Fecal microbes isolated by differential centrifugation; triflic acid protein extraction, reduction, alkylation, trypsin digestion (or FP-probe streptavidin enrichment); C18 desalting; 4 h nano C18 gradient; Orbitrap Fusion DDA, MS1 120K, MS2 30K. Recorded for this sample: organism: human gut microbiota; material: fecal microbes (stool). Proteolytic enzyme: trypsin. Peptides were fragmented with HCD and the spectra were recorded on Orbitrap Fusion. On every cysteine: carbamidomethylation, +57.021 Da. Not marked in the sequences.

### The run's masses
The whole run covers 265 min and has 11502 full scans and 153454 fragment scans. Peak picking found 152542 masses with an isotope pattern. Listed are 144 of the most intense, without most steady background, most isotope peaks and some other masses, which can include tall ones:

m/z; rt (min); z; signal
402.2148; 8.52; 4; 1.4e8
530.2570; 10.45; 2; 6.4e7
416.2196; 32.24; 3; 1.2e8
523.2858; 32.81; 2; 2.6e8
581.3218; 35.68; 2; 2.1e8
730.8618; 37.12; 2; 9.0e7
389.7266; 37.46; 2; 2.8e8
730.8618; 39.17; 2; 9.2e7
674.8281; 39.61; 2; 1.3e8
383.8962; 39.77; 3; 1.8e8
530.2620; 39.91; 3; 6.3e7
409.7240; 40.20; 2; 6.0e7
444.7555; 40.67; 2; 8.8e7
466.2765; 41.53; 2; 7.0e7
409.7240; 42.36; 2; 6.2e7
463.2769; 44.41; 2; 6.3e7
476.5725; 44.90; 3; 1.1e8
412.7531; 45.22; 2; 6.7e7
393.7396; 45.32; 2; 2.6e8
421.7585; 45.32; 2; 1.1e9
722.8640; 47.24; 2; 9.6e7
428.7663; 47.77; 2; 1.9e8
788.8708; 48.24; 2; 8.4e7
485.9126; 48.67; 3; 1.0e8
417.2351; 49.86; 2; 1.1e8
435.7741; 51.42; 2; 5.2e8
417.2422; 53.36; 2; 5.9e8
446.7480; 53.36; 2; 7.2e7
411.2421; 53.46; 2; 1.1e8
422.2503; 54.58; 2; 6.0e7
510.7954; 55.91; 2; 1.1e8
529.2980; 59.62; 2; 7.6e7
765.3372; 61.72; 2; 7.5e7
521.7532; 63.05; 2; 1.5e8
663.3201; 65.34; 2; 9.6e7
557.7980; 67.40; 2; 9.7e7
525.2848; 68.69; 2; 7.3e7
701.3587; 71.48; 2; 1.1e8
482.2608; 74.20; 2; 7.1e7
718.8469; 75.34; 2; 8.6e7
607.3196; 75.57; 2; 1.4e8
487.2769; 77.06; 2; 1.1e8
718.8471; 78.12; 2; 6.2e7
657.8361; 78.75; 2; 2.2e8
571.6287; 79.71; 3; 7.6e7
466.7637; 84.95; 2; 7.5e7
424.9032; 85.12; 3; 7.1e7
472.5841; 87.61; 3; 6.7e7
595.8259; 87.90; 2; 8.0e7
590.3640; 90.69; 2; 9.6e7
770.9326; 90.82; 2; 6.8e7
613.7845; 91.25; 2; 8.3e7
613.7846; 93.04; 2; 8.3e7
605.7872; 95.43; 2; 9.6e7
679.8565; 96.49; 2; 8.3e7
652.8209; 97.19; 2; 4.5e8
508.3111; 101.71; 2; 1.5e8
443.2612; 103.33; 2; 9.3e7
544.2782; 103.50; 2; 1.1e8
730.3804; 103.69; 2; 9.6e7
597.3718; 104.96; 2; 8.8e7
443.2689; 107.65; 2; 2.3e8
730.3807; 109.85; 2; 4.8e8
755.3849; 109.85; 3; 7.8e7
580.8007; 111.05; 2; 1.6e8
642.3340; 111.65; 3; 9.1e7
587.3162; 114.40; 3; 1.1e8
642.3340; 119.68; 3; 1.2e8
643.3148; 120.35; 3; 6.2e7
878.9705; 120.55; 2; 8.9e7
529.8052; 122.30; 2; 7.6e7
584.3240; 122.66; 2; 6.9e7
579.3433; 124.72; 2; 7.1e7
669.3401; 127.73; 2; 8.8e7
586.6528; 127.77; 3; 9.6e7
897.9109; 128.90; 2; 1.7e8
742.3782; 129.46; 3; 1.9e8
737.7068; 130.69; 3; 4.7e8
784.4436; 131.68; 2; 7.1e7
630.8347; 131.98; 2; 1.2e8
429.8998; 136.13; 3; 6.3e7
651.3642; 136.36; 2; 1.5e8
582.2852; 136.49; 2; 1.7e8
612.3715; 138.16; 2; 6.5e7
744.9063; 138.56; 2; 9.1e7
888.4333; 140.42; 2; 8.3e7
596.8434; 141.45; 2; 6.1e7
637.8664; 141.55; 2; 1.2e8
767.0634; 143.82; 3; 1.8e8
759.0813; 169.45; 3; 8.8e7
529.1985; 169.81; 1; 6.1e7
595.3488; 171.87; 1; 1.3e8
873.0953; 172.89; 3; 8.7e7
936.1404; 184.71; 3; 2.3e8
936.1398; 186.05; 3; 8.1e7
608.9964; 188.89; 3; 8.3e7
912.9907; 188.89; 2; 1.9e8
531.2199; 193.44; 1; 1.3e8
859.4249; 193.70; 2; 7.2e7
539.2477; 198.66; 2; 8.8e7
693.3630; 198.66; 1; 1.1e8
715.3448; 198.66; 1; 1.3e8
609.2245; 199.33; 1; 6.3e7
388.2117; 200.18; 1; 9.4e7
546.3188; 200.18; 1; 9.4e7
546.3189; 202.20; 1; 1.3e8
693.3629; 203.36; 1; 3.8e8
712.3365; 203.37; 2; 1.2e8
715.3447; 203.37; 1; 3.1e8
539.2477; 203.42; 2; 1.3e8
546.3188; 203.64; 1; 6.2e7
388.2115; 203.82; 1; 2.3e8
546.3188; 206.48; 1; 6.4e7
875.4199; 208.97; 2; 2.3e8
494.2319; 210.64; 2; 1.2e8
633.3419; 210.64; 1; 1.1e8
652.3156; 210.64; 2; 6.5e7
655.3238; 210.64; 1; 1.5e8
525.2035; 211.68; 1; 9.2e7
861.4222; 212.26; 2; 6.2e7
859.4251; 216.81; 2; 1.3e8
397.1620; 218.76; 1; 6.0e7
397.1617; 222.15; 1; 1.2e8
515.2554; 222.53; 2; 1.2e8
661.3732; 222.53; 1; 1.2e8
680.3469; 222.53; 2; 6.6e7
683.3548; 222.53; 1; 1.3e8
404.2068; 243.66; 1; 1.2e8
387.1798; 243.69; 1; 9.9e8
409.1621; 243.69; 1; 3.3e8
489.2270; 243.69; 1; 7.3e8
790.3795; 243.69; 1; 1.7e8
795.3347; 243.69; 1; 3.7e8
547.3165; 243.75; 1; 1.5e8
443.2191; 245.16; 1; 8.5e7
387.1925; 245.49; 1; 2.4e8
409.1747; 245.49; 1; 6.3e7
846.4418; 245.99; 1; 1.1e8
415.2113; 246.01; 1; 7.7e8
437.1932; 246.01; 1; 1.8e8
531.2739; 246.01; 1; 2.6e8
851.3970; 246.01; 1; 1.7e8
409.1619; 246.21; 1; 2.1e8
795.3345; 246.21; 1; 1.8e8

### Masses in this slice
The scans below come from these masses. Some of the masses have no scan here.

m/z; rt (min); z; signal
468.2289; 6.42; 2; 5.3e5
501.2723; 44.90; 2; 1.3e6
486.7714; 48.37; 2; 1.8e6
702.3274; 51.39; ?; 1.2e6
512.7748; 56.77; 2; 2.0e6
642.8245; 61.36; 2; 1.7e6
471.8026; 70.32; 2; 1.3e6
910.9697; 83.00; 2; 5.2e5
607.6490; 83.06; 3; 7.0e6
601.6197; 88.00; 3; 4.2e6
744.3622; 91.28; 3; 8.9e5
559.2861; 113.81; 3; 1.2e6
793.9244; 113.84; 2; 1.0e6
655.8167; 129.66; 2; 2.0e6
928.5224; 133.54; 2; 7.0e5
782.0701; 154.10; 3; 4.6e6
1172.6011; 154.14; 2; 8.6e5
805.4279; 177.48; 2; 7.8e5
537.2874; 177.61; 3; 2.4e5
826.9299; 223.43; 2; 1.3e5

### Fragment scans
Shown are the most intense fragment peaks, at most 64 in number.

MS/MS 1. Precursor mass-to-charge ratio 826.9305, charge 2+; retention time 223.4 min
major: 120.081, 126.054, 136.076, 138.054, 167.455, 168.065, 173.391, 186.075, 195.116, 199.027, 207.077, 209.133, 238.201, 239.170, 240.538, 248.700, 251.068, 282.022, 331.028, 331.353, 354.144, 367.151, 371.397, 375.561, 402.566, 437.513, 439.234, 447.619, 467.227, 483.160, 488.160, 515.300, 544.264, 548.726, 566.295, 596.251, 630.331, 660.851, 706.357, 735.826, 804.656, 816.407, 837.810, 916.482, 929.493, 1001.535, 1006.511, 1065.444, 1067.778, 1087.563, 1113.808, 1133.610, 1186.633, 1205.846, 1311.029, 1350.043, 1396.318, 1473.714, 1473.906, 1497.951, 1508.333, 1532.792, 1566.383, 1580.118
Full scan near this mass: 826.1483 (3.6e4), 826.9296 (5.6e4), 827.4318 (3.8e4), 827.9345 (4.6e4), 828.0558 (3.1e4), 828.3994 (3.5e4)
Annotation: y8 = 630.33, y9 +W = 816.41, y10 +I = 929.49, y12 +SA = 1087.56, y13 +V = 1186.63, b1 +(+43.01)-Y = 207.08, b2 +F = 354.14, b3 +I = 467.23, b4 +V = 566.30, b6-H2O = 706.36, a3 = 439.23, Imm-F = 120.08, Imm-Y = 136.08
Candidate peptides:
1. (+43.01)-YFIVSAIWGAGGGGVR | 0.40

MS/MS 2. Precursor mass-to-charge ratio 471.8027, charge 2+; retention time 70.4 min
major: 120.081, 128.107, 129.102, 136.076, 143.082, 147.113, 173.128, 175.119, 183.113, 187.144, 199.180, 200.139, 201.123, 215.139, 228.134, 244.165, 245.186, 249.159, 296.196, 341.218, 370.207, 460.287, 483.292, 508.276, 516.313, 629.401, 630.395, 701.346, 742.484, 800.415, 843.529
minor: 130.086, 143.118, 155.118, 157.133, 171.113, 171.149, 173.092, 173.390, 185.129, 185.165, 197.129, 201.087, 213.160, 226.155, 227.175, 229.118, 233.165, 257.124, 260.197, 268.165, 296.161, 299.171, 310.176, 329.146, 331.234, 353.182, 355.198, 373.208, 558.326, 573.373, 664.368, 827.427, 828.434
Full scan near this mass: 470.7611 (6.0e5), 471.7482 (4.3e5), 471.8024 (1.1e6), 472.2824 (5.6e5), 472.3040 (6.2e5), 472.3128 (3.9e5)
Annotation: y1 +K = 147.11, y2 +I = 260.20, y3 +A = 331.23, y5 +NA = 516.31, y6 +I = 629.40, y7 +L = 742.48, y8 +T = 843.53, b2 +VT = 201.12, y1-H2O = 129.10, y1-NH3 = 130.09, b2-H2O = 183.11, b3-H2O = 296.20, a2 = 173.13, internal NAA = 257.12, internal INA = 299.17, internal LIN = 341.22, internal INAA = 370.21
Candidate peptides:
1. VTLINAAIK | 0.99

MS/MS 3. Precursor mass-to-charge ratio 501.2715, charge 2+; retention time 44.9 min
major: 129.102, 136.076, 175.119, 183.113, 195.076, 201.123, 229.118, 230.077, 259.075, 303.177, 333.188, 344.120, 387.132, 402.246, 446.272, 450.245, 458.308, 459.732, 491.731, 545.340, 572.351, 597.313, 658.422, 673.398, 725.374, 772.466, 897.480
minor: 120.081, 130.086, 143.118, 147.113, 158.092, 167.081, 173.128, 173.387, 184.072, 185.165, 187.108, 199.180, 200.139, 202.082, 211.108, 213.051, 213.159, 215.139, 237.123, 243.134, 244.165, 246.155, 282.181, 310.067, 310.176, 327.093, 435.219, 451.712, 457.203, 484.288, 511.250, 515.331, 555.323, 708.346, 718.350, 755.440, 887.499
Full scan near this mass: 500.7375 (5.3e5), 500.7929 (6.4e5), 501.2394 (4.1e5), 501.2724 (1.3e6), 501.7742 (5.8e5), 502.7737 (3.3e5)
Annotation: y1 +R = 175.12, y2 +A = 246.16, y3 +S = 333.19, y4 +L = 446.27, y5 +V = 545.34, y6 +L = 658.42, y7 +N = 772.47, y8 +D = 887.50, b2 +ND = 230.08, b3 +N = 344.12, b4 +L = 457.20, y1-NH3 = 158.09, y7-NH3 = 755.44, b2-NH3 = 213.05, b3-NH3 = 327.09, a2 = 202.08
Candidate peptides:
1. NDNLVLSAR | 0.99

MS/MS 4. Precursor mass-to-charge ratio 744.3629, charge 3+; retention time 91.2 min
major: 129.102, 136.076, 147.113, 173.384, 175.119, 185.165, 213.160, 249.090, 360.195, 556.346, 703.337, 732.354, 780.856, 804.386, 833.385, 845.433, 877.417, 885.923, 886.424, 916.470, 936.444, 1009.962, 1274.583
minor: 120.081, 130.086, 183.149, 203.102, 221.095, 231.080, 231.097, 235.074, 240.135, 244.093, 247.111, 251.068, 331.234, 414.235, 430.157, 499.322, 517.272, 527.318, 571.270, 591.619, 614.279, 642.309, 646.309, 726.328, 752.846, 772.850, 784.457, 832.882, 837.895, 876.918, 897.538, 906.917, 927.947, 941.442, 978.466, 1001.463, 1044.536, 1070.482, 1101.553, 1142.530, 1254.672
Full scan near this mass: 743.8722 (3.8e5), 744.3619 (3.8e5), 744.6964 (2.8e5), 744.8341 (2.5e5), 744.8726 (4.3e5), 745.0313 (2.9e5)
Annotation: y1 +R = 175.12, y4 +VNE = 517.27, y5 +E = 646.31, y6 +G = 703.34, y7 +T = 804.39, y8 +H = 941.44, y9 +E = 1070.48, y10^2 +A = 571.27, y14^2 = 780.86, y16^2 +PI = 885.92, y17^2 +T = 936.44, y18^2 +M(+15.99) = 1009.96, b2 +IV = 213.16, b3 +M(+15.99) = 360.20, y16-H2O^2 = 876.92, y16-NH3^2 = 877.42, a2 = 185.17, Imm-F = 120.08, y16^2+i = 886.42
Candidate peptides:
1. IVM(+15.99)TPIGTNFAEHTGEVNER | 0.99
Likely also present: IVDDQAILEDEAR (2+, m/z 743.87): b6 = 642.31, y6 = 732.35, y7 = 845.43, y8 = 916.47, y9 = 1044.54, y11 = 1274.58

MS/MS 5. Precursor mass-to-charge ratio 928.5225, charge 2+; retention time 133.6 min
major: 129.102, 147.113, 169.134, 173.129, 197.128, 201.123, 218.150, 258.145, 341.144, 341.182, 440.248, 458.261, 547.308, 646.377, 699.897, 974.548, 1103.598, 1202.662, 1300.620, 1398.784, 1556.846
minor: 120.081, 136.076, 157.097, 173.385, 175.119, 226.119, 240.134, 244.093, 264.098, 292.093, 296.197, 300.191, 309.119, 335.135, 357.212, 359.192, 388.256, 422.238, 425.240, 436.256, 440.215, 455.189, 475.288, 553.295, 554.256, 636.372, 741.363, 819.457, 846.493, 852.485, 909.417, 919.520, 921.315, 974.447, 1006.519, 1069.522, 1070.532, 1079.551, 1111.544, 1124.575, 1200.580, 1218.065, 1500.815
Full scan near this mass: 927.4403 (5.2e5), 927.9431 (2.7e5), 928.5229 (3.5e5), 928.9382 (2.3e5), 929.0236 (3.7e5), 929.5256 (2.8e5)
Annotation: y1 +K = 147.11, y5 = 547.31, y6 +V = 646.38, y8 +TV = 846.49, y10 +GA = 974.55, y11 +E = 1103.60, y12 +V = 1202.66, y14 +PV = 1398.78, y14^2 = 699.90, y16 +GT = 1556.85, b2 +TV = 201.12, b3 +V = 300.19, b4 +G = 357.21, b5 +T = 458.26, y1-H2O = 129.10, y2-H2O = 258.15, y17-H2O^2 = 819.46, b5-H2O = 440.25, b7-H2O = 636.37, a2 = 173.13, precursor-H2O^2 = 919.52, internal VG = 157.10, internal PV-CO = 169.13, internal PV = 197.13, internal PVV = 296.20, internal PVVE = 425.24, internal PVVEGA = 553.30
Candidate peptides:
1. TVVGTPVVEGATVVGTIEK | 0.99

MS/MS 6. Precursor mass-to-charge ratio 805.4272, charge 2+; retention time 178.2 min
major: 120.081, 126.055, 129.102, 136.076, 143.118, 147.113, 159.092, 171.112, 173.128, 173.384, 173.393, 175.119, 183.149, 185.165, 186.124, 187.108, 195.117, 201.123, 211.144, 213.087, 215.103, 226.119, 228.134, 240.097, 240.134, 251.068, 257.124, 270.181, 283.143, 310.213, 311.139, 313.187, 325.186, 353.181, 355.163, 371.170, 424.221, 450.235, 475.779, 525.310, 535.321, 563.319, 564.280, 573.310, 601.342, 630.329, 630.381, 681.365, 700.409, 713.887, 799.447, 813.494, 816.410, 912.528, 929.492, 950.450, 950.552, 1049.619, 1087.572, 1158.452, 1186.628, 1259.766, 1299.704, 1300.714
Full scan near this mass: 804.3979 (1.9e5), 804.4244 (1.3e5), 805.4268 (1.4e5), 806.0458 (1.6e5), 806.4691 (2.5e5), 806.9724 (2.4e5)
Annotation: y1 +R = 175.12, y7 = 573.31, y8 +G = 630.33, y9 +W = 816.41, y10 +I = 929.49, y12 +SA = 1087.57, y13 +V = 1186.63, y14 +I = 1299.70, b2 +YF = 311.14, b3 +I = 424.22, b6 +VSA = 681.37, a2 = 283.14, Imm-F = 120.08, Imm-Y = 136.08, Imm-W = 159.09, y14+i = 1300.71
Candidate peptides:
1. YFIVSAIWGAGGGGVR | 0.99

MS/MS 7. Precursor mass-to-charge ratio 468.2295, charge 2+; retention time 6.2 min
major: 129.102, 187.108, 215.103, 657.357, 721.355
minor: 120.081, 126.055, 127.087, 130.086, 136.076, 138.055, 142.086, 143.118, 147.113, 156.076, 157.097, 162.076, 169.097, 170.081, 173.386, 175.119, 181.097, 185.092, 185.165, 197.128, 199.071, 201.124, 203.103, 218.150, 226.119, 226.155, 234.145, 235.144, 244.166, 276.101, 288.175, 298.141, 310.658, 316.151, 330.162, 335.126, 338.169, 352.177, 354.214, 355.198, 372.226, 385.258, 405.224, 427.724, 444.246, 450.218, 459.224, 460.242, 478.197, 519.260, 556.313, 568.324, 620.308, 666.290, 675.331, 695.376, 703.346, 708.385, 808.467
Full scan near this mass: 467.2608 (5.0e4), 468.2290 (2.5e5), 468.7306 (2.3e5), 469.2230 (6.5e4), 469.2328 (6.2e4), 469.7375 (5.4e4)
Annotation: y1 +K = 147.11, y2 +P = 244.17, y3 +Q = 372.23, y4 +M(+15.99) = 519.26, y5 +T = 620.31, y5^2 = 310.66, y6 +T = 721.36, b2 +DV = 215.10, b3 +T = 316.15, y1-H2O = 129.10, y1-NH3 = 130.09, y2-H2O = 226.16, y3-H2O = 354.21, y3-NH3 = 355.20, y5-CH4SO = 556.31, y6-CH4SO = 657.36, y6-H2O = 703.35, y6-H2O^2 = 352.18, b3-H2O = 298.14, a2 = 187.11, precursor-H2O^2 = 459.22, internal TT-H2O = 185.09, internal VT = 201.12, internal TT = 203.10, internal QP = 226.12, internal M(+15.99)Q = 276.10, internal TTM(+15.99)Q = 478.20
Candidate peptides:
1. DVTTM(+15.99)QPK | 0.99

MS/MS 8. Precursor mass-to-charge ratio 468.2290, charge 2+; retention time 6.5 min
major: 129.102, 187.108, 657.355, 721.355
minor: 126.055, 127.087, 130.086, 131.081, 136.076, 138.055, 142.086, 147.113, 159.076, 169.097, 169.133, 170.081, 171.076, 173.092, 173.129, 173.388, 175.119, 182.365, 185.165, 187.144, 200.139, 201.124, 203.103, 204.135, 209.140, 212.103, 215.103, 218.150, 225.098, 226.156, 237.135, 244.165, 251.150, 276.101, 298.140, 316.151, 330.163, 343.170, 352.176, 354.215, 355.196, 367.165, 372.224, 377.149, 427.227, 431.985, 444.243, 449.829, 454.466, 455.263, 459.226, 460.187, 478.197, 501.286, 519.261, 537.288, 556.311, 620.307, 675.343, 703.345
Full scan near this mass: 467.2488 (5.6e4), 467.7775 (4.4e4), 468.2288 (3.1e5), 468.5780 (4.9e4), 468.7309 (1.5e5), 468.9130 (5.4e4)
Same precursor as scan 7 and at about the same time. Shared peaks include that scan's b2, b3, y1, y2, y3, y4, y5 and y6.
Annotation: y1 +K = 147.11, y2 +P = 244.17, y3 +Q = 372.22, y4 +M(+15.99) = 519.26, y5 +T = 620.31, y6 +T = 721.36, b2 +DV = 215.10, b3 +T = 316.15, y1-H2O = 129.10, y1-NH3 = 130.09, y2-H2O = 226.16, y3-H2O = 354.22, y3-NH3 = 355.20, y4-CH4SO = 455.26, y5-CH4SO = 556.31, y6-CH4SO = 657.36, y6-H2O = 703.35, y6-H2O^2 = 352.18, b3-H2O = 298.14, a2 = 187.11, precursor-H2O^2 = 459.23, internal VT-CO = 173.13, internal VT = 201.12, internal TT = 203.10, internal M(+15.99)Q = 276.10, internal TM(+15.99)Q = 377.15, internal TTM(+15.99)Q = 478.20
Candidate peptides:
1. DVTTM(+15.99)QPK | 0.99

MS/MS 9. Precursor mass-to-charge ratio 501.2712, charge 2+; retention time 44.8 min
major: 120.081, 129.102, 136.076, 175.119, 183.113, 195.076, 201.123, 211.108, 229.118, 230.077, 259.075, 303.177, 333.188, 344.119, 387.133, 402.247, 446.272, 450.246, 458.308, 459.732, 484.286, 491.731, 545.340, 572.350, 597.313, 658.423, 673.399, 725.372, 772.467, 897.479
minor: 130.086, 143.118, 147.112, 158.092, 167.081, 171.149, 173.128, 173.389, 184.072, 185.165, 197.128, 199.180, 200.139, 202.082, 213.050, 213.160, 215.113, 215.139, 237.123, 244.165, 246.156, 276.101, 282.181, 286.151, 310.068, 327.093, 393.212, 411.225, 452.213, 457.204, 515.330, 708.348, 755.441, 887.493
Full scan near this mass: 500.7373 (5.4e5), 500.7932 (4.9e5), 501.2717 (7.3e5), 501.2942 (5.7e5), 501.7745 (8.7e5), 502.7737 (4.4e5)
The same precursor as scan 3 and at about the same time. The peaks in common include scan 3's y1, y2, y3, y4, y5, y6, y7 and y8.
Annotation: y1 +R = 175.12, y2 +A = 246.16, y3 +S = 333.19, y4 +L = 446.27, y5 +V = 545.34, y6 +L = 658.42, y7 +N = 772.47, y8 +D = 887.49, b2 +ND = 230.08, b3 +N = 344.12, b4 +L = 457.20, y1-NH3 = 158.09, y7-NH3 = 755.44, b2-NH3 = 213.05, b3-NH3 = 327.09, a2 = 202.08
Candidate peptides:
1. NDNLVLSAR | 0.99

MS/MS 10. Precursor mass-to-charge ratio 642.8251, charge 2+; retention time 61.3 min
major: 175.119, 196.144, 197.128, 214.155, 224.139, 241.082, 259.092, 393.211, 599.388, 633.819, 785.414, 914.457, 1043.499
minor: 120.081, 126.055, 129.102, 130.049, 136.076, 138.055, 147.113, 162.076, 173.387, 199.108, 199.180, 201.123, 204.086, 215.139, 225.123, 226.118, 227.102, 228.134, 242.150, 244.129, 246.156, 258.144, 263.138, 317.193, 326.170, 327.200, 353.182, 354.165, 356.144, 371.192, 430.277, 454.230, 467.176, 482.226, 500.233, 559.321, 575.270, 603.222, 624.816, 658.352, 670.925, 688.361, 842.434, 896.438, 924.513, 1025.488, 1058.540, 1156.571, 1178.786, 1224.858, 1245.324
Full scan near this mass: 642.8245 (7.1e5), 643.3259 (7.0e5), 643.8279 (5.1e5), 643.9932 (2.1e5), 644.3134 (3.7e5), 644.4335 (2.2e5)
Annotation: y1 +R = 175.12, y2 +A = 246.16, y3 +A = 317.19, y4 +I = 430.28, y5 +E = 559.32, y6 +E = 688.36, y7 +P = 785.41, y7^2 = 393.21, y8 +E = 914.46, y9 +E = 1043.50, b2 +QL = 242.15, b3 +E = 371.19, b4 +E = 500.23, y8-H2O = 896.44, y9-H2O = 1025.49, b2-H2O = 224.14, b2-NH3 = 225.12, b3-H2O = 353.18, b3-NH3 = 354.17, b4-H2O = 482.23, a2 = 214.16, precursor-H2O^2 = 633.82, internal EP-CO = 199.11, internal EP = 227.10, internal EE-H2O = 241.08, internal EE = 259.09, internal EEP = 356.14
Candidate peptides:
1. QLEEPEEIAAR | 0.99

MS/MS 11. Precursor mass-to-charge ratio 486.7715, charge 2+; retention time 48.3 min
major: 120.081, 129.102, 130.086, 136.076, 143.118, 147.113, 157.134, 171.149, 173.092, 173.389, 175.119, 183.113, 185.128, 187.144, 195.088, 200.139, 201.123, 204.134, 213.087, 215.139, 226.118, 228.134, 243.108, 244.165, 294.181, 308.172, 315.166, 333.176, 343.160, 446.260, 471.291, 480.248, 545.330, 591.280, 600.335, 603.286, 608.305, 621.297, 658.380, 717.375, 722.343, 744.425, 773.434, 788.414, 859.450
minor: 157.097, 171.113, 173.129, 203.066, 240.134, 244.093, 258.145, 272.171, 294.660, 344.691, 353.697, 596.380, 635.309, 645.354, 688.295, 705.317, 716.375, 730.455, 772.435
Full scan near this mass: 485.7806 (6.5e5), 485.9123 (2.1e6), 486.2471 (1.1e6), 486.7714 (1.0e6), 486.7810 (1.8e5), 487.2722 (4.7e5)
Annotation: y1 +K = 147.11, y2 +G = 204.13, y3 +E = 333.18, y4 +I = 446.26, y5 +V = 545.33, y7 +GD = 717.38, y8 +A = 788.41, y9 +A = 859.45, b2 +LA = 185.13, y1-H2O = 129.10, y1-NH3 = 130.09, y3-H2O = 315.17, a2 = 157.13, internal AGD = 244.09, internal AGDV = 343.16
Candidate peptides:
1. LAAGDVIEGK | 0.99
Likely also present: LGHPDTLNQGEFK (3+, m/z 485.91): b2 = 171.11, y2 = 294.18, b3 = 308.17, y4 = 480.25, y5 = 608.31, b6 = 621.30, y6 = 722.34

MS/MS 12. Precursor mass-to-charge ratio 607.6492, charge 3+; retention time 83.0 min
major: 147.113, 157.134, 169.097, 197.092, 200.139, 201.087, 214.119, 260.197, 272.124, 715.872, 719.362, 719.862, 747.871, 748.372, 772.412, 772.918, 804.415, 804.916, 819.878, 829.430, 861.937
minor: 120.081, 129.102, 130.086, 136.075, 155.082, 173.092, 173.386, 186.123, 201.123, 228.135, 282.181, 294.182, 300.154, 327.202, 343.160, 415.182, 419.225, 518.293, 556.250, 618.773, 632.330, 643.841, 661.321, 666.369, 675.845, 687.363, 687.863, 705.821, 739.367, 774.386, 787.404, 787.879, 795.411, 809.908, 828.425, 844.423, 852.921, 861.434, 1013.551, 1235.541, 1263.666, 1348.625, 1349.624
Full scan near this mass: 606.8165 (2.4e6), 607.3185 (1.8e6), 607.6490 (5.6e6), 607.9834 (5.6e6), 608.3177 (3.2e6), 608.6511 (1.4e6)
Annotation: y1 +K = 147.11, y2 +L = 260.20, y10^2 = 632.33, y11^2 +S = 675.85, y12^2 +S = 719.36, y13^2 +G = 747.87, y14^2 +I = 804.42, y15^2 +N = 861.43, b2 +VN = 214.12, b3 +I = 327.20, b12 = 1348.63, y1-H2O = 129.10, y1-NH3 = 130.09, y12-CH4SO^2 = 687.36, y13-CH4SO^2 = 715.87, y14-CH4SO^2 = 772.41, y14-H2O^2 = 795.41, y15-NH3^2 = 852.92, b2-NH3 = 197.09, a2 = 186.12, Imm-F = 120.08, y12-CH4SO^2+i = 687.86, y12^2+i = 719.86, y13^2+i = 748.37, y14-CH4SO^2+i = 772.92, y14^2+i = 804.92, y15^2+i = 861.94, b12+i = 1349.62
Candidate peptides:
1. VNIGSSFENRPM(+15.99)NVLK | 0.99

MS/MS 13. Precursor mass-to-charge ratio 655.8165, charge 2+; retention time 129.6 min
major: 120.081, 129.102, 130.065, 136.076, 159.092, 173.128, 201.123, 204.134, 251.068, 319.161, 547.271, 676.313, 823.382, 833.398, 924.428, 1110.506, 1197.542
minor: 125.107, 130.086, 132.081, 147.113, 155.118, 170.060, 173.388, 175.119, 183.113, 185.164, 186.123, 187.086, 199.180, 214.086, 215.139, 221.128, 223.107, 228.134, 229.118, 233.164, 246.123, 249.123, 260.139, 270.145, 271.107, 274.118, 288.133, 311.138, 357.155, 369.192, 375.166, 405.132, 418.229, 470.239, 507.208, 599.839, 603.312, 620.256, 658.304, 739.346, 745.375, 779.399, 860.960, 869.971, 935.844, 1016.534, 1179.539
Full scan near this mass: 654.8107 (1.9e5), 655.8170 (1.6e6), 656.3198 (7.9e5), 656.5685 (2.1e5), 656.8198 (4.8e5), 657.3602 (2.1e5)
Annotation: y1 +K = 147.11, y2 +G = 204.13, y3 +D = 319.16, y4 +V = 418.23, y5 +E = 547.27, y6 +E = 676.31, y7 +F = 823.38, y8 +T = 924.43, y9 +W = 1110.51, y10 +S = 1197.54, b2 +LS = 201.12, y1-H2O = 129.10, y1-NH3 = 130.09, y2-H2O = 186.12, y6-H2O = 658.30, y10-H2O = 1179.54, b2-H2O = 183.11, b3-H2O = 369.19, b4-H2O = 470.24, a2 = 173.13, internal TF-CO = 221.13, internal EV = 229.12, internal SW-CO = 246.12, internal TF = 249.12, internal WT-CO = 260.14, internal SW = 274.12, internal WT = 288.13, internal SWT-H2O = 357.16, internal SWT = 375.17, internal TFEE = 507.21, Imm-F = 120.08, Imm-W = 159.09
Candidate peptides:
1. LSWTFEEVDGK | 0.99

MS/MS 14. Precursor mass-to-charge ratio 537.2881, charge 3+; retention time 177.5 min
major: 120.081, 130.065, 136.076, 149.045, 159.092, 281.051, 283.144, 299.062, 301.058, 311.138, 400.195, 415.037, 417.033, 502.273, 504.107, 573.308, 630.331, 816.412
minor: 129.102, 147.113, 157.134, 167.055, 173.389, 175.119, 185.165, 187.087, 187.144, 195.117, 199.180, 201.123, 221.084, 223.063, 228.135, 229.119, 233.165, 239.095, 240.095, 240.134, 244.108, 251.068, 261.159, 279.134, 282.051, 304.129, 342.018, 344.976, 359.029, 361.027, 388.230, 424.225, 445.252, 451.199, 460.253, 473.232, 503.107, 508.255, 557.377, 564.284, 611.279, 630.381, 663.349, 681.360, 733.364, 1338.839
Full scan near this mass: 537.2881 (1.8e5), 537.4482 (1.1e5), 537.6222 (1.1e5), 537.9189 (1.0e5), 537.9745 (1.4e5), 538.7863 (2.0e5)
The same neutral mass as scan 6, in a different charge state. The peaks in common include scan 6's b2, b3, b6, y1, y7, y8 and y9.
Annotation: y1 +R = 175.12, y4 +GGV = 388.23, y5 +G = 445.25, y6 +G = 502.27, y7 +A = 573.31, y8 +G = 630.33, y9 +W = 816.41, b2 +YF = 311.14, b3 +I = 424.23, b6 +VSA = 681.36, y9-NH3^2 = 400.20, b6-H2O = 663.35, a2 = 283.14, internal FI-CO = 233.17, internal WG = 244.11, internal FI = 261.16, Imm-F = 120.08, Imm-Y = 136.08, Imm-W = 159.09
Candidate peptides:
1. YFIVSAIWGAGGGGVR | 0.99

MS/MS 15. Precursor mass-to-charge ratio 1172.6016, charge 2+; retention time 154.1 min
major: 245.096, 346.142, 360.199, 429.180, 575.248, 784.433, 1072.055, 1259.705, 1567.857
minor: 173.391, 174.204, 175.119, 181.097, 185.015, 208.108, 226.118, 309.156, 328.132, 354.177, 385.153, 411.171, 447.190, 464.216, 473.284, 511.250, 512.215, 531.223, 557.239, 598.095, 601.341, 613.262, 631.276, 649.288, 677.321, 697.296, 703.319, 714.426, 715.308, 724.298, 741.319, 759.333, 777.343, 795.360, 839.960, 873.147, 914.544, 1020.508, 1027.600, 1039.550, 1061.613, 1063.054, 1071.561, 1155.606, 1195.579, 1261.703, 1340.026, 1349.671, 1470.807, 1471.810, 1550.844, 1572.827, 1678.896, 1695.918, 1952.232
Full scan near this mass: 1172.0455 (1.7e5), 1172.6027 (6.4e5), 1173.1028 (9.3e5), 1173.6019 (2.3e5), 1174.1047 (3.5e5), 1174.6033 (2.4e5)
Annotation: y1 +R = 175.12, y3 +GQ = 360.20, y4 +I = 473.28, y5 +Q = 601.34, y6 +L = 714.43, y8 +SL = 914.54, y9 +F = 1061.61, y11 +PT = 1259.71, y13 +PN = 1470.81, y14 +P = 1567.86, y14^2 = 784.43, y15 +Q = 1695.92, y19^2 = 1071.56, b4 = 447.19, b6 +TT = 649.29, b7 +Q = 777.34, y14-NH3 = 1550.84, y15-NH3 = 1678.90, y19-CH4SO^2 = 1039.55, b4-H2O = 429.18, b6-H2O = 631.28, b7-H2O = 759.33, internal QP = 226.12, internal PM(+15.99) = 245.10, internal PPN = 309.16, internal TPM(+15.99)-H2O = 328.13, internal TPM(+15.99) = 346.14, internal PM(+15.99)TTQ = 575.25, y19^2+i = 1072.06, y13+i = 1471.81
Candidate peptides:
1. TTPM(+15.99)TTQPPNPTFSLLQIGQR | 0.99

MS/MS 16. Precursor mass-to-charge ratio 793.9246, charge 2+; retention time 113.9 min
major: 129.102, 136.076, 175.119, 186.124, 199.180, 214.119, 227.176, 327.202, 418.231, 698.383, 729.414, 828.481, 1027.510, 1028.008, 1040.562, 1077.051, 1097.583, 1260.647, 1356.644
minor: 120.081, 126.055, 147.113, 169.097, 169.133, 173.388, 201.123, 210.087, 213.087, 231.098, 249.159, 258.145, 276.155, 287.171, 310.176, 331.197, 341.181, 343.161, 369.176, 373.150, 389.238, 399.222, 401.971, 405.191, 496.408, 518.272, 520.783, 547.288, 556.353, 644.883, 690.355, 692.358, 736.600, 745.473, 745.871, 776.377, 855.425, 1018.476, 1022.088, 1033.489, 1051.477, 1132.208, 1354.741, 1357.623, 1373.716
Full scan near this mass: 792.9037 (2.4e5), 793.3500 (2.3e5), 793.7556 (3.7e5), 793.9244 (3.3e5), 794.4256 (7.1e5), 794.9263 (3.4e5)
Annotation: y1 +K = 147.11, y3 +PS = 331.20, y4 +S = 418.23, y7 +PTI = 729.41, y8 +V = 828.48, y10 +PD = 1040.56, y10^2 = 520.78, y11 +G = 1097.58, y12 +Y = 1260.65, b2 +NV = 214.12, b3 +L = 327.20, b5 +YG = 547.29, y1-H2O = 129.10, b3-NH3 = 310.18, a2 = 186.12, internal IS = 201.12, internal PD = 213.09, internal GPDV = 369.18, internal PTIS = 399.22, Imm-Y = 136.08
Candidate peptides:
1. NVLYGPDVPTISPSK | 0.99

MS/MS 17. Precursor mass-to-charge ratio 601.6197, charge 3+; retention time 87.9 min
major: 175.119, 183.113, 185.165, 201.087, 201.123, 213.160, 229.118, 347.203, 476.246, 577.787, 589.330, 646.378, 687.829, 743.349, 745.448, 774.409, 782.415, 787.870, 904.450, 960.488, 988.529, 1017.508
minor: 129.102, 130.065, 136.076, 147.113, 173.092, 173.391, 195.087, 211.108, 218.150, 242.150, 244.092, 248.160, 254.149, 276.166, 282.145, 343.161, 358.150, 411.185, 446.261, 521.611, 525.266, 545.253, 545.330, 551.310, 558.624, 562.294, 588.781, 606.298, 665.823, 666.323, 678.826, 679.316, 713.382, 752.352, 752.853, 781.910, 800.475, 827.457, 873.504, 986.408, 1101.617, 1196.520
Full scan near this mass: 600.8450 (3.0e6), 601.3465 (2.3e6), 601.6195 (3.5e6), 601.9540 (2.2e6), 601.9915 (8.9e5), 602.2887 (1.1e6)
Annotation: y1 +R = 175.12, y2 +T = 276.17, y3 +A = 347.20, y4 +E = 476.25, y5 +L = 589.33, y7 +GQ = 774.41, y8 +W = 960.49, y9 +G = 1017.51, y10^2 +H = 577.79, y11^2 +G = 606.30, y12^2 +Y = 687.83, y13^2 +E = 752.35, y14^2 +A = 787.87, b2 +EV = 229.12, y12-H2O^2 = 678.83, y12-NH3^2 = 679.32, y13-H2O^2 = 743.35, b2-H2O = 211.11, b3-H2O = 282.15, b4-H2O = 411.19, b11-H2O = 1196.52, a2 = 201.12, internal AT = 173.09, internal GH = 195.09, internal AE = 201.09, internal QL = 242.15, internal YGH = 358.15, Imm-Y = 136.08, y13^2+i = 752.85
Candidate peptides:
1. EVAEYGHGWGQLEATR | 0.99
Likely also present: VLDGAVTVLDAK (2+, m/z 600.85): y1 = 147.11, b2 = 213.16, y2 = 218.15, y4 = 446.26, y5 = 545.33, y6 = 646.38, y7 = 745.45, y9 = 873.50, y10 = 988.53, y11 = 1101.62

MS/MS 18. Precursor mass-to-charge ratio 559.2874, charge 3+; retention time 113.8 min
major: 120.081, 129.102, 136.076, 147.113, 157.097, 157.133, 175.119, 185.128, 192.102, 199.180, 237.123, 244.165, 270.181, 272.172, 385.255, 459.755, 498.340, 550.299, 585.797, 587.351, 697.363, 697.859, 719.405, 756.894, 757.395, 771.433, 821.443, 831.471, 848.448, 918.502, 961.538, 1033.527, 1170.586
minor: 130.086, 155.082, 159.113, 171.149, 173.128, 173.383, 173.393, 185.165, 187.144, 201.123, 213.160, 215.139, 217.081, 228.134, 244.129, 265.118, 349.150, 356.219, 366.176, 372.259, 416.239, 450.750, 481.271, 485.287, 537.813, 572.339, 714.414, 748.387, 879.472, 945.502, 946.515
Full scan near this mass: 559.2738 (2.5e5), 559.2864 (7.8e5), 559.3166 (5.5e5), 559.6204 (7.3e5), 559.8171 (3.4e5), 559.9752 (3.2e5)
Annotation: y1 +R = 175.12, y2 +P = 272.17, y3 +L = 385.26, y4 +I = 498.34, y6 +SE = 714.41, y7 +G = 771.43, y8 +F = 918.50, y8^2 = 459.76, y9 +D = 1033.53, y10 +H = 1170.59, y10^2 = 585.80, y13^2 +TQL = 756.89, b2 +YT = 265.12, y8-H2O^2 = 450.75, y12-H2O^2 = 697.36, y12-NH3^2 = 697.86, y13-NH3^2 = 748.39, a2 = 237.12, internal SE = 217.08, internal EIL = 356.22, internal LHD = 366.18, Imm-F = 120.08, Imm-Y = 136.08, y13^2+i = 757.40
Candidate peptides:
1. YTQLHDFGSEILPR | 0.99

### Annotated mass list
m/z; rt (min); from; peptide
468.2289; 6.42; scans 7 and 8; DVTTM(+15.99)QPK
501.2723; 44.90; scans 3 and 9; NDNLVLSAR
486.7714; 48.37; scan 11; LAAGDVIEGK
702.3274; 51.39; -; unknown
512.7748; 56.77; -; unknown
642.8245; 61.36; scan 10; QLEEPEEIAAR
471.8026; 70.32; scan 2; VTLINAAIK
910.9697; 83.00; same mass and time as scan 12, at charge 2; VNIGSSFENRPM(+15.99)NVLK
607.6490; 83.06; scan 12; VNIGSSFENRPM(+15.99)NVLK
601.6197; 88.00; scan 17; EVAEYGHGWGQLEATR
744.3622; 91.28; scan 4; IVM(+15.99)TPIGTNFAEHTGEVNER
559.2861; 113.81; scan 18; YTQLHDFGSEILPR
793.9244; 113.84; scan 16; NVLYGPDVPTISPSK
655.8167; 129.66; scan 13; LSWTFEEVDGK
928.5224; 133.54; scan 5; TVVGTPVVEGATVVGTIEK
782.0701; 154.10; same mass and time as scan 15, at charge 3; TTPM(+15.99)TTQPPNPTFSLLQIGQR
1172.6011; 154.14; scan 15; TTPM(+15.99)TTQPPNPTFSLLQIGQR
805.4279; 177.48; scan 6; YFIVSAIWGAGGGGVR
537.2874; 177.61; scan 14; YFIVSAIWGAGGGGVR
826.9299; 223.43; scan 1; (+43.01)-YFIVSAIWGAGGGGVR (only a guess)